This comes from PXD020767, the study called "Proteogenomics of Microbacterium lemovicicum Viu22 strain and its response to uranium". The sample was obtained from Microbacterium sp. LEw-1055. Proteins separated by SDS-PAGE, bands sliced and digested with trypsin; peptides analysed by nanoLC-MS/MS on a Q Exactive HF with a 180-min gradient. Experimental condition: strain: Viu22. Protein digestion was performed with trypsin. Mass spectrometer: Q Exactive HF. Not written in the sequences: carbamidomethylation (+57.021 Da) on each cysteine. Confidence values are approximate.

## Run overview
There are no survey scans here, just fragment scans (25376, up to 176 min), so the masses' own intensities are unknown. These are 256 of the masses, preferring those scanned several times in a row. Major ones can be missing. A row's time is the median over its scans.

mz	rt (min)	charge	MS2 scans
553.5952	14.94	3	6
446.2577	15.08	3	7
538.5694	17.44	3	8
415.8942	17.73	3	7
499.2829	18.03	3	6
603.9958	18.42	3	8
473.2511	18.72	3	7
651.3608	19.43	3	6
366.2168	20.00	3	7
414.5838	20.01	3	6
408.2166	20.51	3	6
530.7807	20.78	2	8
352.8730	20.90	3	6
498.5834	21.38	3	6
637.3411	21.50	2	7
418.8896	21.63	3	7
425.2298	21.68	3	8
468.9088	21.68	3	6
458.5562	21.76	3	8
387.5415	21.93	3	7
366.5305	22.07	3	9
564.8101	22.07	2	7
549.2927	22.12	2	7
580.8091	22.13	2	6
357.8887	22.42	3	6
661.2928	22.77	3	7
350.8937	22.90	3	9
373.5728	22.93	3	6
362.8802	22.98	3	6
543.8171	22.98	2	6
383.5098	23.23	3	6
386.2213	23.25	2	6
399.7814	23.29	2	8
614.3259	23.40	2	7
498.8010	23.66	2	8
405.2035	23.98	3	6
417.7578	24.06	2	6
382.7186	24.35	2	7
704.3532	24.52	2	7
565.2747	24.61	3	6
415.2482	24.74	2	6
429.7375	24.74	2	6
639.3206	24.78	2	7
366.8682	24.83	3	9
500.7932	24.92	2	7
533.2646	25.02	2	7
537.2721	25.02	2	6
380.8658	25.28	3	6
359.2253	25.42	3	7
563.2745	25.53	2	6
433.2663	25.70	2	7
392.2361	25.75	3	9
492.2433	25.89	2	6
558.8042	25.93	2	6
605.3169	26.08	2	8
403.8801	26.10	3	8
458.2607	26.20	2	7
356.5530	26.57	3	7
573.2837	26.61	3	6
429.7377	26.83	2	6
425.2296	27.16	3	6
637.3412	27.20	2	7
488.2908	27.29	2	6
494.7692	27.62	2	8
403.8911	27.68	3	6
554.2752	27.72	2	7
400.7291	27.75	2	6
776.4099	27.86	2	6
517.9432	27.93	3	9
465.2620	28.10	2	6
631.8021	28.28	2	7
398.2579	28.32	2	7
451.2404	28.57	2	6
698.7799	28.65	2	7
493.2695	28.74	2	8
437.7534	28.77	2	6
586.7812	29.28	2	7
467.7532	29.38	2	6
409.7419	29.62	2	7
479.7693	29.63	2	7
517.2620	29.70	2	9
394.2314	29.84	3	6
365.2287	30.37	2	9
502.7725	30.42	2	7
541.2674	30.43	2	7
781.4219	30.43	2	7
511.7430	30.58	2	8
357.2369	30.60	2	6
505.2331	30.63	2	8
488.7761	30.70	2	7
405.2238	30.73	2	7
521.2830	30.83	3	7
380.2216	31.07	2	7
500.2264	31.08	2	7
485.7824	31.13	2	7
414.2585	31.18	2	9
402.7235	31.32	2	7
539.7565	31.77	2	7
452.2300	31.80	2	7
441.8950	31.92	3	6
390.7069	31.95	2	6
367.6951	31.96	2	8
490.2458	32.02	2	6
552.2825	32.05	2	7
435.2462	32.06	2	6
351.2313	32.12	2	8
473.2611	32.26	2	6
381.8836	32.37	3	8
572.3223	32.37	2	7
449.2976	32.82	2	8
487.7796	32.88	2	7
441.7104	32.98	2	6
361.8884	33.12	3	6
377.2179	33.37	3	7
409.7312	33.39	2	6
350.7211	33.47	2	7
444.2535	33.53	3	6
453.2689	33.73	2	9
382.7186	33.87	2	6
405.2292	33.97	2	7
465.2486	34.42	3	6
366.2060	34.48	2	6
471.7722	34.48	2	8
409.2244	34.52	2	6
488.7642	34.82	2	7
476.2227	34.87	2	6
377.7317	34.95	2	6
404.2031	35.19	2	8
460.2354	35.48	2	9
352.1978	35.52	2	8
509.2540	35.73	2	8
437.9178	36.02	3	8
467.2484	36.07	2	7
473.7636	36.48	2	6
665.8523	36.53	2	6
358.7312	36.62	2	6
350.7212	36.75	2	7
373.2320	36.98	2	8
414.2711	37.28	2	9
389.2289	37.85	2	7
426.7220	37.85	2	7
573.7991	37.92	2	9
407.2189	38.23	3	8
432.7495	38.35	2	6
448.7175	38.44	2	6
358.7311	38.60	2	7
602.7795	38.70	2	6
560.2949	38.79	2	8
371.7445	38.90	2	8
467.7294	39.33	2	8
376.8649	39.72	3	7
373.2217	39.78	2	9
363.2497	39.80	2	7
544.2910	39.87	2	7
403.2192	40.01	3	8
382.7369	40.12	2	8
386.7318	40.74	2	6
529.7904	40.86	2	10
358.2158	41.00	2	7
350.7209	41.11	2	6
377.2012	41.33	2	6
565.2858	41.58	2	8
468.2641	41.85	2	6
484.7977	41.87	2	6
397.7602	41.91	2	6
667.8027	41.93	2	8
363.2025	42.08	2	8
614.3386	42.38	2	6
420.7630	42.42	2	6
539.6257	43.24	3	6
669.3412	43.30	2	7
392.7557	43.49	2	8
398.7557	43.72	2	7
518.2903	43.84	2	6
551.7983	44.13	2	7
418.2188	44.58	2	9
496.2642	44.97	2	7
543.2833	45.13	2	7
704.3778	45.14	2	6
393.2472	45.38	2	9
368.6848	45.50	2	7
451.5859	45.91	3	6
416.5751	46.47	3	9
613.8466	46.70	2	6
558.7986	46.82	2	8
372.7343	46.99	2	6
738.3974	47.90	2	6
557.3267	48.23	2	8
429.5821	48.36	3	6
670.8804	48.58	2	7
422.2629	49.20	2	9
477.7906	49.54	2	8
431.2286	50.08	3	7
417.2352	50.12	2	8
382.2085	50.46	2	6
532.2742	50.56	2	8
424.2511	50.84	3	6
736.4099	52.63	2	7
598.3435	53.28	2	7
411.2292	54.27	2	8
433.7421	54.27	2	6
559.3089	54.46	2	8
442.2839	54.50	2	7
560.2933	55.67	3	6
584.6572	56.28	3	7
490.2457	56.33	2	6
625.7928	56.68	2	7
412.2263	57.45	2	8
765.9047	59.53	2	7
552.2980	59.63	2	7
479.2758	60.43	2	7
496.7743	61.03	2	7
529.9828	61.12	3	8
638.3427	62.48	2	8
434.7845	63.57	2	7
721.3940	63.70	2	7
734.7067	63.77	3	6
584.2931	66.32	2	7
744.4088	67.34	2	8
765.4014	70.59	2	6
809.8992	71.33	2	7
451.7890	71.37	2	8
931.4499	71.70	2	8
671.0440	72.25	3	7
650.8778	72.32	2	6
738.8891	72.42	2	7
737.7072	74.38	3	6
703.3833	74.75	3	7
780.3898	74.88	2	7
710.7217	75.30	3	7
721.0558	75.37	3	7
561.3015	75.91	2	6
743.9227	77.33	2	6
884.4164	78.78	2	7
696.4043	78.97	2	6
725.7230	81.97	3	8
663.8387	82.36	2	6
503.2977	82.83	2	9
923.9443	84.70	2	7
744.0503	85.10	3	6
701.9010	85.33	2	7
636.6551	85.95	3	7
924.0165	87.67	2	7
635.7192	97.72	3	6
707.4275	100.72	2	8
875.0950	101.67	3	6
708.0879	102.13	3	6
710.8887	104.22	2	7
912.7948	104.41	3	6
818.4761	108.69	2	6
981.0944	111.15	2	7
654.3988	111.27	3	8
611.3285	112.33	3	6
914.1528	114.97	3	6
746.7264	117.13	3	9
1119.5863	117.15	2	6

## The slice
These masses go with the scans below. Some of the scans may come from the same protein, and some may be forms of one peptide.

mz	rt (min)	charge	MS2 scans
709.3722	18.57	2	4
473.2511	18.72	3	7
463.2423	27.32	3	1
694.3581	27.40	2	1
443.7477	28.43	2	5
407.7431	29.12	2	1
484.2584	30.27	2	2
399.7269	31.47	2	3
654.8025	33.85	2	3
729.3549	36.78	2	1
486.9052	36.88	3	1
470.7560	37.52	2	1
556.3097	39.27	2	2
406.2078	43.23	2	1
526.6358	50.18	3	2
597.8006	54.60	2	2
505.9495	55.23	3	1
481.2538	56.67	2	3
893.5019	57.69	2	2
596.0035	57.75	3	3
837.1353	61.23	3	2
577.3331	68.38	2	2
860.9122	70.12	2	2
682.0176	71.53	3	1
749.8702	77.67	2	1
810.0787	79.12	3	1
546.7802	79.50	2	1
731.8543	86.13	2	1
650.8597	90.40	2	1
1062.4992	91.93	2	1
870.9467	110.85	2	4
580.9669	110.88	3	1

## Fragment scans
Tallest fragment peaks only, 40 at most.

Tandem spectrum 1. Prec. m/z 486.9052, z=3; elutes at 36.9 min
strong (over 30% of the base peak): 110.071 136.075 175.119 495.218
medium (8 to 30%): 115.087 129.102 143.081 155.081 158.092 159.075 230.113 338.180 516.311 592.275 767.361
Peak assignments: y1 +R (175.119); y2 +Y (338.180); y6 (767.361); b4 (495.218); b5 +P (592.275); y1-NH3 (158.092); int(TQ) (230.113); Imm-H (110.071); Imm-Y (136.075)
Proposed peptide: HELDPVTQAEYR with an M+1 precursor
Chance of being right: 85%
Competing matches: none close

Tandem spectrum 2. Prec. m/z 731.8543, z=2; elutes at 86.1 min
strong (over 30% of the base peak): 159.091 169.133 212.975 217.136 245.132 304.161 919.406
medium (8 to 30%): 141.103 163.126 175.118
Peak assignments: y1 +R (175.118); y2 +E (304.161); y9 (919.406); b2 +LM (245.132); a2 (217.136); Imm-W (159.091)
Proposed peptide: LMLWGVDATGDER
Chance of being right: 90%
Competing matches: none close

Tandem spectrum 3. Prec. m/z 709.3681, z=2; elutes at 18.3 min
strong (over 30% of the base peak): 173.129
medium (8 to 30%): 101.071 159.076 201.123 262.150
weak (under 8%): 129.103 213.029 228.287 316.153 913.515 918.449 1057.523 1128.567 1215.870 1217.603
Peak assignments: y8 (918.449); y11 +DAL (1217.603); b2 +TV (201.123); b3 +D (316.153); b8 (913.515); a2 (173.129); int(SA) (159.076); Imm-Q (101.071)
Proposed peptide: TVDALREKQESAA
Chance of being right: 65%
Competing matches: TVDALREKQDTAA (prob. 15%)
More than one sequence is compatible with the scan.

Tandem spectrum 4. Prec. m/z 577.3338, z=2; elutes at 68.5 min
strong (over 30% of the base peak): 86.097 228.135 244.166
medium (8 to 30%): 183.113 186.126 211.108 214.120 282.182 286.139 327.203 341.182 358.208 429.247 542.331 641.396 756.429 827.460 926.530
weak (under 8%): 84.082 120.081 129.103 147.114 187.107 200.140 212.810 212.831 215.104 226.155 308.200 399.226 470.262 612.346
Peak assignments: y1 +K (147.114); y2 +P (244.166); y3 +N (358.208); y4 +A (429.247); y5 +L (542.331); y6 +V (641.396); y7 +D (756.429); y8 +A (827.460); y9 +V (926.530); b2 +LN (228.135); b3 +V (327.203); b6 +ADV (612.346); y1-H2O (129.103); y2-H2O (226.155); y3-NH3 (341.182); b2-NH3 (211.108); a2 (200.140); int(NV-CO) (186.126); int(DV-CO) (187.107); int(NV) (214.120); int(DV) (215.104); int(VAD) (286.139); int(ADVL) (399.226); Imm-K-NH3 (84.082); Imm-L/I (86.097)
Proposed peptide: LNVADVLANPK
Chance of being right: 99%
Competing matches: none close

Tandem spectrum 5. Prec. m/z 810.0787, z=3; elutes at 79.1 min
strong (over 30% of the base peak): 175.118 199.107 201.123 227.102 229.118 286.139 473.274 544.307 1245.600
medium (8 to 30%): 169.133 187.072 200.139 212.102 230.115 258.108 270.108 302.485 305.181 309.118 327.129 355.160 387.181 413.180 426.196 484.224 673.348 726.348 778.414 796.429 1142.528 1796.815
Peak assignments: y3 +GTK (305.181); y5 +PA (473.274); y6 +A (544.307); y7 +E (673.348); y12 (1245.600); b2 +VE (229.118); b3 +G (286.139); b4 +T (387.181); a2 (201.123); int(EG) (187.072); int(TP) (199.107); int(AK) (200.139); int(AGT-H2O) (212.102); int(PE) (227.102); int(AGT) (230.115); int(EQ) (258.108); int(PEQ) (355.160); int(PEW) (413.180); int(PEQA) (426.196)
Proposed peptide: VEGTPEWAAKLPEQAFEAPAGTK with an M+1 precursor
Chance of being right: 90%
Competing matches: none close

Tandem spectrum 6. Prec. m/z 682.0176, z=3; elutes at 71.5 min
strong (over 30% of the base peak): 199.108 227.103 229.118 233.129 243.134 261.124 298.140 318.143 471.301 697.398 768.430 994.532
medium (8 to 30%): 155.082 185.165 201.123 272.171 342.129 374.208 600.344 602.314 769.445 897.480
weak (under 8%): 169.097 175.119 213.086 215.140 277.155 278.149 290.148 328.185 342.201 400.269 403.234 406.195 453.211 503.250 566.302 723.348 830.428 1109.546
Peak assignments: y1 +R (175.119); y2 +P (272.171); y3 +K (400.269); y4 +A (471.301); y5 +E (600.344); y6 +P (697.398); y7 +A (768.430); y8 +E (897.480); y9 +P (994.532); y10 +D (1109.546); b3 +YGP (318.143); a3 (290.148); int(GP) (155.082); int(AP) (169.097); int(PE-CO) (199.108); int(EV-CO) (201.123); int(DP) (213.086); int(LE-CO) (215.140); int(PE) (227.103); int(EV) (229.118); int(PY-CO) (233.129); int(LE) (243.134); int(PY) (261.124); int(YL) (277.155); int(PEA) (298.140); int(VID) (328.185); int(DPE) (342.129); int(LEV) (342.201); int(PYL) (374.208); int(YLE) (406.195); int(PYLE) (503.250); int(PYLEV) (602.314)
Proposed peptide: YGPYLEVIDPEAPEAKPR
Chance of being right: 99%
Competing matches: none close

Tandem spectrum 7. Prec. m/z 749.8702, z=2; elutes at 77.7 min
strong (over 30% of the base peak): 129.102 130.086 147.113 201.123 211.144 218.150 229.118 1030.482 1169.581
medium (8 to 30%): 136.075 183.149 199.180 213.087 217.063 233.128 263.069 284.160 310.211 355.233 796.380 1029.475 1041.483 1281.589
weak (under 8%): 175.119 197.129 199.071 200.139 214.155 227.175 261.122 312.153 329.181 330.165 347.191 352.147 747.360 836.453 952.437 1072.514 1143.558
Peak assignments: y1 +K (147.113); y2 +A (218.150); y3 +E (347.191); y7 (796.380); y10 +PYL (1169.581); b2 +DL (229.118); b3 +T (330.165); b11 (1281.589); y1-H2O (129.102); y1-NH3 (130.086); y2-H2O (200.139); y3-H2O (329.181); b3-H2O (312.153); a2 (201.123); int(PY-CO) (233.128); int(PY) (261.122); Imm-Y (136.075)
Proposed peptide: DLTPYLGQEIEAK with a sodium ion in place of a proton (+21.982 Da); the site is not settled
Chance of being right: 90%
Competing matches: none close
Source protein: Small ribosomal subunit protein bS1 (rpsA, A0A147FBD4, Microbacterium testaceum)

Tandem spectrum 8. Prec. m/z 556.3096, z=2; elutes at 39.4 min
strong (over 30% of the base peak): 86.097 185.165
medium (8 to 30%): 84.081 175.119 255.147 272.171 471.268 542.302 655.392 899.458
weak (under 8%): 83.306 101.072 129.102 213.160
Peak assignments: y1 +R (175.119); y2 +P (272.171); y4 +AQ (471.268); y5 +A (542.302); y6 +L (655.392); y8 +DE (899.458); b2 +VI (213.160); y2-NH3 (255.147); a2 (185.165); Imm-L/I (86.097); Imm-Q (101.072)
Proposed peptide: VIDELAAQPR
Chance of being right: 99%
Competing matches: none close

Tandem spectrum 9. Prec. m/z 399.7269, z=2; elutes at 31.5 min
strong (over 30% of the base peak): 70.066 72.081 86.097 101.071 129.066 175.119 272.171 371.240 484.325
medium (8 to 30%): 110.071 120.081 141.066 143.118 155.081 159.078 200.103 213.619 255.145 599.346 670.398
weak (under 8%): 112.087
Peak assignments: y1 +R (175.119); y2 +P (272.171); y3 +V (371.240); y4 +I (484.325); y5 +D (599.346); b2 +GA (129.066); b3 +A (200.103); y2-NH3 (255.145); a2 (101.071); Imm-P (70.066); Imm-V (72.081); Imm-L/I (86.097); Imm-R-NH3 (112.087)
Proposed peptide: GAADIVPR
Chance of being right: 98%
Competing matches: none close
Source protein: Porphobilinogen deaminase (hemC, A0A147ETS5, Microbacterium testaceum)

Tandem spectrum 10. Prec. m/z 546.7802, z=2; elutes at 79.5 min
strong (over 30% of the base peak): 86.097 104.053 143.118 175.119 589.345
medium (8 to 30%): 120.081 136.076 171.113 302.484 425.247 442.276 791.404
Peak assignments: y1 +R (175.119); y4 +PGI (442.276); y5 +F (589.345); y7 +SD (791.404); b2 +GL (171.113); y4-NH3 (425.247); a2 (143.118); Imm-L/I (86.097); Imm-M (104.053); Imm-F (120.081)
Proposed peptide: GLMSDFPGIR
Chance of being right: 99%
Competing matches: none close

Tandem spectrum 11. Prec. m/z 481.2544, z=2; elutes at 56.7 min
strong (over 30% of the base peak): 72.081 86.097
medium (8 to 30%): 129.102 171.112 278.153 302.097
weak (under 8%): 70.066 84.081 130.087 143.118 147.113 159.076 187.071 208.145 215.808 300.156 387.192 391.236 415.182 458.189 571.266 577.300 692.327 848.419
Peak assignments: y1 +K (147.113); y2 +M (278.153); y3 +L (391.236); y5 +AD (577.300); y6 +D (692.327); y8 +GV (848.419); b2 +LG (171.112); b6 (571.266); y1-H2O (129.102); y1-NH3 (130.087); y7-H2O 2+ (387.192); a2 (143.118); int(DA-CO) (159.076); int(DA) (187.071); int(ADL) (300.156); int(DAD) (302.097); int(DADL) (415.182); Imm-V (72.081); Imm-K-NH3 (84.081); Imm-L/I (86.097)
Proposed peptide: LGVDADLMK
Chance of being right: 99%
Competing matches: none close

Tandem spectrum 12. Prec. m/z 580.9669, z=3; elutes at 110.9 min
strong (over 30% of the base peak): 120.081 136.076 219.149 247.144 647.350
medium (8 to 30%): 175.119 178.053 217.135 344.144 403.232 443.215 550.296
Peak assignments: y1 +R (175.119); y3 +VE (403.232); y4 +F (550.296); y5 +P (647.350); b2 +FV (247.144); a2 (219.149); int(IDD) (344.144); int(VIDD) (443.215); Imm-F (120.081); Imm-Y (136.076)
Proposed peptide: FVVIDDLYEPFVER
Chance of being right: 90%
Competing matches: none close

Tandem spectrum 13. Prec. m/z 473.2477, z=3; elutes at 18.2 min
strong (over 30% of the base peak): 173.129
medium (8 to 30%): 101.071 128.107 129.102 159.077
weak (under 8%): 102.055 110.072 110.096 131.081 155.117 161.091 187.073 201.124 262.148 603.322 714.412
Peak assignments: y2 +AA (161.091); b2 +TV (201.124); a2 (173.129); int(DA-CO) (159.077); int(DA) (187.073); Imm-Q (101.071); Imm-E (102.055)
Proposed peptide: TVDALREKQDTAA
Chance of being right: 60%
Competing matches: none close
Source protein: Large ribosomal subunit protein uL10 (rplJ, A0A2T7WY59, Microbacterium testaceum), if the peptide is right

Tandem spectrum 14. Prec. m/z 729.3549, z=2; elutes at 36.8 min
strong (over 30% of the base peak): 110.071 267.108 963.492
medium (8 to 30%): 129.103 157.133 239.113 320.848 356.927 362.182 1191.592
Peak assignments: y8 (963.492); y10 +LD (1191.592); b2 +HE (267.108); b3-H2O (362.182); a2 (239.113); Imm-H (110.071)
Proposed peptide: HELDPVTQAEYR
Chance of being right: 60%
Competing matches: none close

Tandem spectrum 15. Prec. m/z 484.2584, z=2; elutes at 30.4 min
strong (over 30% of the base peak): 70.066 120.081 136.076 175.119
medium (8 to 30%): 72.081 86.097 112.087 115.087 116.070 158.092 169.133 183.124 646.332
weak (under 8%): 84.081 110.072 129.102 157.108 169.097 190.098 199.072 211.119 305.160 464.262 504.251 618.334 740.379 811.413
Peak assignments: y1 +R (175.119); y4 +AAF (464.262); y6 +FE (740.379); y7 +A (811.413); b6 (646.332); y1-H2O (157.108); y1-NH3 (158.092); y2-NH3 (305.160); b2-NH3 (211.119); a6 (618.334); Imm-R-NH3 (112.087); Imm-F (120.081)
Proposed peptide: RAFEAAFR
Chance of being right: 99%
Competing matches: none close
Source protein: Glucose-6-phosphate isomerase (pgi_2, A0A4Y3QQL3, Microbacterium testaceum)

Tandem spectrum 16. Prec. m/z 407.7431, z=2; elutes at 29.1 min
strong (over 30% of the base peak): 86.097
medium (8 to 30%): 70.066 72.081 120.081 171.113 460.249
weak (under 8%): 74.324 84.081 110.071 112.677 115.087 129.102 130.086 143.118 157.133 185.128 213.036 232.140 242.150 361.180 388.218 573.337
Peak assignments: y2 +RG (232.140); y3 +E (361.180); y4 +V (460.249); y5 +L (573.337); b2 +LG (171.113); b3 +A (242.150); a2 (143.118); int(AL-CO) (157.133); int(AL) (185.128); Imm-V (72.081); Imm-L/I (86.097)
Proposed peptide: LGALVERG
Chance of being right: 99%
Competing matches: none close

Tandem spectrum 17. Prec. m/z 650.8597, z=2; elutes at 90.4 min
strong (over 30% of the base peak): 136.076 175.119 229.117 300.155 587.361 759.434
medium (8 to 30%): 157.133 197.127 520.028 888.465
Peak assignments: y1 +R (175.119); y7 (759.434); b2 +ID (229.117); b3 +A (300.155)
Proposed peptide: IDALEATIGELR
Chance of being right: 99%
Competing matches: none close

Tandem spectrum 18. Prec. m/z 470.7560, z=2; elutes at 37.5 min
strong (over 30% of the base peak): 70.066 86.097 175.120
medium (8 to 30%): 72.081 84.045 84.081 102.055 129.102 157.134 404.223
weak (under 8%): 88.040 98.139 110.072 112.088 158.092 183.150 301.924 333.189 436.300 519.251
Peak assignments: -
Proposed peptide: unassigned

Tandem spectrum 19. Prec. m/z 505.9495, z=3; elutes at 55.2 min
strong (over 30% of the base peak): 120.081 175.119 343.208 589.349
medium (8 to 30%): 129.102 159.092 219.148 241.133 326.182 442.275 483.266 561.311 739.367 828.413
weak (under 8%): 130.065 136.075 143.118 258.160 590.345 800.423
Peak assignments: y1 +R (175.119); y3 +PA (343.208); y4 +V (442.275); y5 +F (589.349); b8 (828.413); y3-NH3 (326.182); b7-H2O (739.367); a8 (800.423); Imm-F (120.081)
Proposed peptide: ELDRVSGAVFVPAR
Chance of being right: 90%
Competing matches: none close

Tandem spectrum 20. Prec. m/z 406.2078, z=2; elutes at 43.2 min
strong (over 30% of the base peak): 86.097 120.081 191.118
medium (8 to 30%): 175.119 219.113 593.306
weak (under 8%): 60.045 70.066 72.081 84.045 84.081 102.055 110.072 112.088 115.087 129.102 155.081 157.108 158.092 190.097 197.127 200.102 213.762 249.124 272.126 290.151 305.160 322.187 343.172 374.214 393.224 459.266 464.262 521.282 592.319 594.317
Peak assignments: y1 +R (175.119); y2 +F (322.187); y3 +A (393.224); y4 +A (464.262); y5 +E (593.306); b2 +AF (219.113); y1-H2O (157.108); y1-NH3 (158.092); y2-NH3 (305.160); a2 (191.118); int(EAA) (272.126); int(AAF) (290.151); Imm-E-H2O (84.045); Imm-E (102.055); Imm-R-NH3 (112.088); Imm-F (120.081)
Proposed peptide: AFEAAFR
Chance of being right: 99%
Competing matches: none close
Source protein: Glucose-6-phosphate isomerase (pgi_2, A0A4Y3QQL3, Microbacterium testaceum)

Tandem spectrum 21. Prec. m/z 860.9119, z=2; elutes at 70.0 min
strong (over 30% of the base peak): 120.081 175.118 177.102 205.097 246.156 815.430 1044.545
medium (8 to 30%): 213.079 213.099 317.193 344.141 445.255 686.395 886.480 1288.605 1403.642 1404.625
Peak assignments: y1 +R (175.118); y2 +A (246.156); y3 +A (317.193); y4 +Q (445.255); y6 +QL (686.395); y7 +E (815.430); y8 +A (886.480); y10 +GT (1044.545); y12 +DE (1288.605); y13 +D (1403.642); b2 +GF (205.097); b13 (1404.625); a2 (177.102); Imm-F (120.081)
Proposed peptide: GFLDDEGTAEQLQAAR
Chance of being right: 99%
Competing matches: none close

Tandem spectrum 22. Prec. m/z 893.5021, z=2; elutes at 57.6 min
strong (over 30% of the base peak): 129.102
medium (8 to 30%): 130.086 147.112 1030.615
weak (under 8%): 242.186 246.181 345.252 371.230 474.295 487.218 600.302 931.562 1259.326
Peak assignments: y1 +K (147.112); y2 +V (246.181); y3 +V (345.252); y4 +E (474.295); y9 (931.562); y10 +V (1030.615); b2 +IK (242.186); b3 +E (371.230); b5 +ND (600.302); y1-H2O (129.102); y1-NH3 (130.086); int(KEND) (487.218)
Proposed peptide: IKENDGVVTGSVIEVVK
Chance of being right: 99%
Competing matches: none close
Source protein: Small ribosomal subunit protein bS1 (rpsA, A0A147FBD4, Microbacterium testaceum)

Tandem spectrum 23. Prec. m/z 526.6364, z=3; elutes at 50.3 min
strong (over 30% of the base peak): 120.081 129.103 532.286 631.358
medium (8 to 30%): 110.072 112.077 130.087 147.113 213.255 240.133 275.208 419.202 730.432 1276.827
Peak assignments: y1 +K (147.113); y2 +K (275.208); b3 +FRD (419.202); b4 +L (532.286); b5 +V (631.358); b6 +V (730.432); y1-H2O (129.103); y1-NH3 (130.087); Imm-F (120.081)
Proposed peptide: FRDLVVTTLEEKK
Chance of being right: 99%
Competing matches: none close

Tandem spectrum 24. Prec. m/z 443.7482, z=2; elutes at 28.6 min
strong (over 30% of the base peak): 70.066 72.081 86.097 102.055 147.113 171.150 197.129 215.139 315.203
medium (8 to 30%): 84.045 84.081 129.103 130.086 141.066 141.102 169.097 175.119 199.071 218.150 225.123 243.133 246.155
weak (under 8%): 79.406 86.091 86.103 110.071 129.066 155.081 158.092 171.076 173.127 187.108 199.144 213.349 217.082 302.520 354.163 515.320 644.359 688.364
Peak assignments: y1 +K (147.113); y2 +A (218.150); y3 +P (315.203); y5 +SI (515.320); y6 +E (644.359); b2 +EL (243.133); y1-H2O (129.103); y1-NH3 (130.086); b2-H2O (225.123); b3-H2O (354.163); a1 (102.055); a2 (215.139); int(PA-CO) (141.102); int(PA) (169.097); int(ES-H2O) (199.071); int(ES) (217.082); Imm-P (70.066); Imm-E-H2O (84.045); Imm-K-NH3 (84.081); Imm-L/I (86.097)
Proposed peptide: ELESIPAK
Chance of being right: 99%
Competing matches: none close

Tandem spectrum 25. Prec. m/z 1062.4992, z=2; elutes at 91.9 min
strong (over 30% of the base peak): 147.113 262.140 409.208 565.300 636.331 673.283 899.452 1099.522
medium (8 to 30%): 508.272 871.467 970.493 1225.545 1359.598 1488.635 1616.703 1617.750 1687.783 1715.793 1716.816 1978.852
Peak assignments: y1 +K (147.113); y2 +D (262.140); y3 +F (409.208); y4 +V (508.272); y5 +G (565.300); y6 +A (636.331); y11 (1225.545); b6 (673.283); b8 +LI (899.452); b9 +A (970.493); b10 +E (1099.522); b12 +ME (1359.598); b13 +E (1488.635); b15 +AG (1616.703); b16 +V (1715.793); a16 (1687.783)
Proposed peptide: TREGNDLIAEMEEAGVFDK
Chance of being right: 99%
Competing matches: none close

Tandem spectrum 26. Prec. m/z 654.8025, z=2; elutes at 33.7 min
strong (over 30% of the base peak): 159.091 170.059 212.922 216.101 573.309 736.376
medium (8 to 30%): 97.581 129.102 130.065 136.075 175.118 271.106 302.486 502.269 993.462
Peak assignments: y1 +R (175.118); y5 (502.269); y6 +A (573.309); y7 +Y (736.376); y9 +QE (993.462); Imm-Y (136.075); Imm-W (159.091)
Proposed peptide: WEQEYAAAQGR
Chance of being right: 99%
Competing matches: none close
Source protein: Small ribosomal subunit protein bS1 (rpsA, A0A147FBD4, Microbacterium testaceum)

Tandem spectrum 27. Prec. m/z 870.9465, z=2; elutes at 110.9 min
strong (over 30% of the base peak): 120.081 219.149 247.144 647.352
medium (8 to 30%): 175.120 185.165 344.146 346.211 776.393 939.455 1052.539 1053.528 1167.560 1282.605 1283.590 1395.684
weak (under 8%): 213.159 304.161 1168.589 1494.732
The same neutral mass as scan 12, at another charge and at about the same time. The peaks in common include that scan's b2, y1 and y5.
Peak assignments: y1 +R (175.120); y2 +E (304.161); y5 +PFV (647.352); y6 +E (776.393); y7 +Y (939.455); y8 +L (1052.539); y9 +D (1167.560); y10 +D (1282.605); y11 +I (1395.684); y12 +V (1494.732); b2 +FV (247.144); b3 +V (346.211); a2 (219.149); int(VI-CO) (185.165); int(VI) (213.159); int(IDD) (344.146); Imm-F (120.081)
Proposed peptide: FVVIDDLYEPFVER
Chance of being right: 99%
Competing matches: none close

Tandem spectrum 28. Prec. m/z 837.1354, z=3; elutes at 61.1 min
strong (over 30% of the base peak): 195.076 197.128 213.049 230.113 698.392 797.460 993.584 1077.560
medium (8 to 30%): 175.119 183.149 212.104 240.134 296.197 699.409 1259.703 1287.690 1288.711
Peak assignments: y1 +R (175.119); y7 (698.392); y8 +V (797.460); y10 +PV (993.584); b2 +TQ (230.113); b2-H2O (212.104); int(PV) (197.128); int(PAA) (240.134); int(PVV) (296.197)
Proposed peptide: TQPAASEPRPVTAPIPVVGAQPVAR
Chance of being right: 60%
Competing matches: none close

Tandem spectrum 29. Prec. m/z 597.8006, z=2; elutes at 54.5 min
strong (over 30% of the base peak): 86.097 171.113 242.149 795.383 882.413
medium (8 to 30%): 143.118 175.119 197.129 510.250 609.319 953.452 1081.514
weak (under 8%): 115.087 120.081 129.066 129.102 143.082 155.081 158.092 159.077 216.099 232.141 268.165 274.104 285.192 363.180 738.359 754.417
Peak assignments: y1 +R (175.119); y2 +G (232.141); y3 +M (363.180); y4 +F (510.250); y5 +V (609.319); y6 +E (738.359); y7 +G (795.383); y8 +S (882.413); y9 +A (953.452); y11 +GA (1081.514); b2 +LG (171.113); b3 +A (242.149); y1-NH3 (158.092); a2 (143.118); int(AA-CO) (115.087); int(GA) (129.066); int(AA) (143.082); int(AS) (159.077); int(ASG) (216.099); int(SGE) (274.104); Imm-L/I (86.097); Imm-F (120.081)
Proposed peptide: LGAASGEVFMGR
Chance of being right: 99%
Competing matches: none close

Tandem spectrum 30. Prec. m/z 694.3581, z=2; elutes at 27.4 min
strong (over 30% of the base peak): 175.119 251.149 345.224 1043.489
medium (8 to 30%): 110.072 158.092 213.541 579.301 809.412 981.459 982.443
Peak assignments: y1 +R (175.119); y3 +GL (345.224); y7 (809.412); y9 +GD (981.459); b2 +LH (251.149); b5 +RGD (579.301); b9 (1043.489); y1-NH3 (158.092); Imm-H (110.072)
Proposed peptide: LHRGDTTFDGLR
Chance of being right: 90%
Competing matches: none close

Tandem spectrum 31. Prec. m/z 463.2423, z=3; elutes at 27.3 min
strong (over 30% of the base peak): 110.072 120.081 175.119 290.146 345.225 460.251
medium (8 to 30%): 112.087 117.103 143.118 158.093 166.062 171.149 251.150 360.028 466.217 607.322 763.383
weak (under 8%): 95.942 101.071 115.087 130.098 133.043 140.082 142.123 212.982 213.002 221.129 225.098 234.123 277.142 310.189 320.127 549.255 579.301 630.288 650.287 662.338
The same neutral mass as scan 30, at another charge and at about the same time. Recurring here: that scan's b2, b5, y1 and y3.
Peak assignments: y1 +R (175.119); y3 +GL (345.225); y4 +D (460.251); y5 +F (607.322); b2 +LH (251.150); b5 +RGD (579.301); y1-NH3 (158.093); b6-H2O (662.338); b7-H2O (763.383); int(HRGD) (466.217); Imm-H (110.072); Imm-R-NH3 (112.087); Imm-F (120.081)
Proposed peptide: LHRGDTTFDGLR
Chance of being right: 99%
Competing matches: none close

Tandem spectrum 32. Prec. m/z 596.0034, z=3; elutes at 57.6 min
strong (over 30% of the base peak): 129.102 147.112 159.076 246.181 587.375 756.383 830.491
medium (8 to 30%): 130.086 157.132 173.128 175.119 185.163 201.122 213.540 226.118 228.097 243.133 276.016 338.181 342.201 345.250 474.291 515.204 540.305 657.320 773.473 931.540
The same neutral mass as scan 22, in a different charge state and at about the same time. The peaks in common include scan 22's y1, y2, y3 and y4.
Peak assignments: y1 +K (147.112); y2 +V (246.181); y3 +V (345.250); y3 2+ (173.128); y4 +E (474.291); y5 +I (587.375); y7 +SV (773.473); y8 +G (830.491); y9 +T (931.540); b6 (657.320); b7 +V (756.383); y1-H2O (129.102); y1-NH3 (130.086); int(TG) (159.076); int(VT) (201.122); int(IE) (243.133); int(VIE) (342.201)
Proposed peptide: IKENDGVVTGSVIEVVK
Chance of being right: 99%
Competing matches: none close
Source protein: Small ribosomal subunit protein bS1 (rpsA, A0A147FBD4, Microbacterium testaceum)

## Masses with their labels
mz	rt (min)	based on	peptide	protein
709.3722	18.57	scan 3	TVDALREKQESAA (uncertain)	-
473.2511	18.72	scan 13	TVDALREKQDTAA (uncertain)	rplJ, if the peptide is right
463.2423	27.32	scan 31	LHRGDTTFDGLR	-
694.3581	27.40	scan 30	LHRGDTTFDGLR	-
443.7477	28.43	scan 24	ELESIPAK	-
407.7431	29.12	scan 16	LGALVERG	-
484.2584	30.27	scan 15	RAFEAAFR	Glucose-6-phosphate isomerase (A0A4Y3QQL3)
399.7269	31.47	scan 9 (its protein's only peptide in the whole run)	GAADIVPR	hemC (rests on one peptide)
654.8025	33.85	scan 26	WEQEYAAAQGR	rpsA
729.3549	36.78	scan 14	HELDPVTQAEYR (uncertain)	-
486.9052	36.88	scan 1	HELDPVTQAEYR with an M+1 precursor	-
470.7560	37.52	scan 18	not assigned	-
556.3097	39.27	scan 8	VIDELAAQPR	-
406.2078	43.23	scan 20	AFEAAFR	Glucose-6-phosphate isomerase (A0A4Y3QQL3)
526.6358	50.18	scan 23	FRDLVVTTLEEKK	-
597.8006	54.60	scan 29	LGAASGEVFMGR	-
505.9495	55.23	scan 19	ELDRVSGAVFVPAR	-
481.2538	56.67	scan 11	LGVDADLMK	-
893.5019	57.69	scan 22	IKENDGVVTGSVIEVVK	rpsA
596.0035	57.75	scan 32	IKENDGVVTGSVIEVVK	rpsA
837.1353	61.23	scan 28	TQPAASEPRPVTAPIPVVGAQPVAR (uncertain)	-
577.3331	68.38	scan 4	LNVADVLANPK	-
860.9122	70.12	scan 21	GFLDDEGTAEQLQAAR	-
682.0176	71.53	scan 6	YGPYLEVIDPEAPEAKPR	-
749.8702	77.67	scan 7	DLTPYLGQEIEAK plus a sodium ion in place of a proton (+21.982 Da), site not determined	rpsA
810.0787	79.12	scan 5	VEGTPEWAAKLPEQAFEAPAGTK with an M+1 precursor	-
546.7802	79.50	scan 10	GLMSDFPGIR	-
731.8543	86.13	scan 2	LMLWGVDATGDER	-
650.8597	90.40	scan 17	IDALEATIGELR	-
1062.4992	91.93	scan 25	TREGNDLIAEMEEAGVFDK	-
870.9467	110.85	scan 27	FVVIDDLYEPFVER	-
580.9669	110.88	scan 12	FVVIDDLYEPFVER	-

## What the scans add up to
- Scans 7, 22, 26 and 32: 3 peptides of Small ribosomal subunit protein bS1 (rpsA, A0A147FBD4, Microbacterium testaceum). These scans cover residues 121-137, 162-174 and 419-429 of its 484 residues.
- Scans 15 and 20: 2 peptides of Glucose-6-phosphate isomerase (pgi_2, A0A4Y3QQL3, Microbacterium testaceum). These scans cover residues 151-158 of its 541 residues.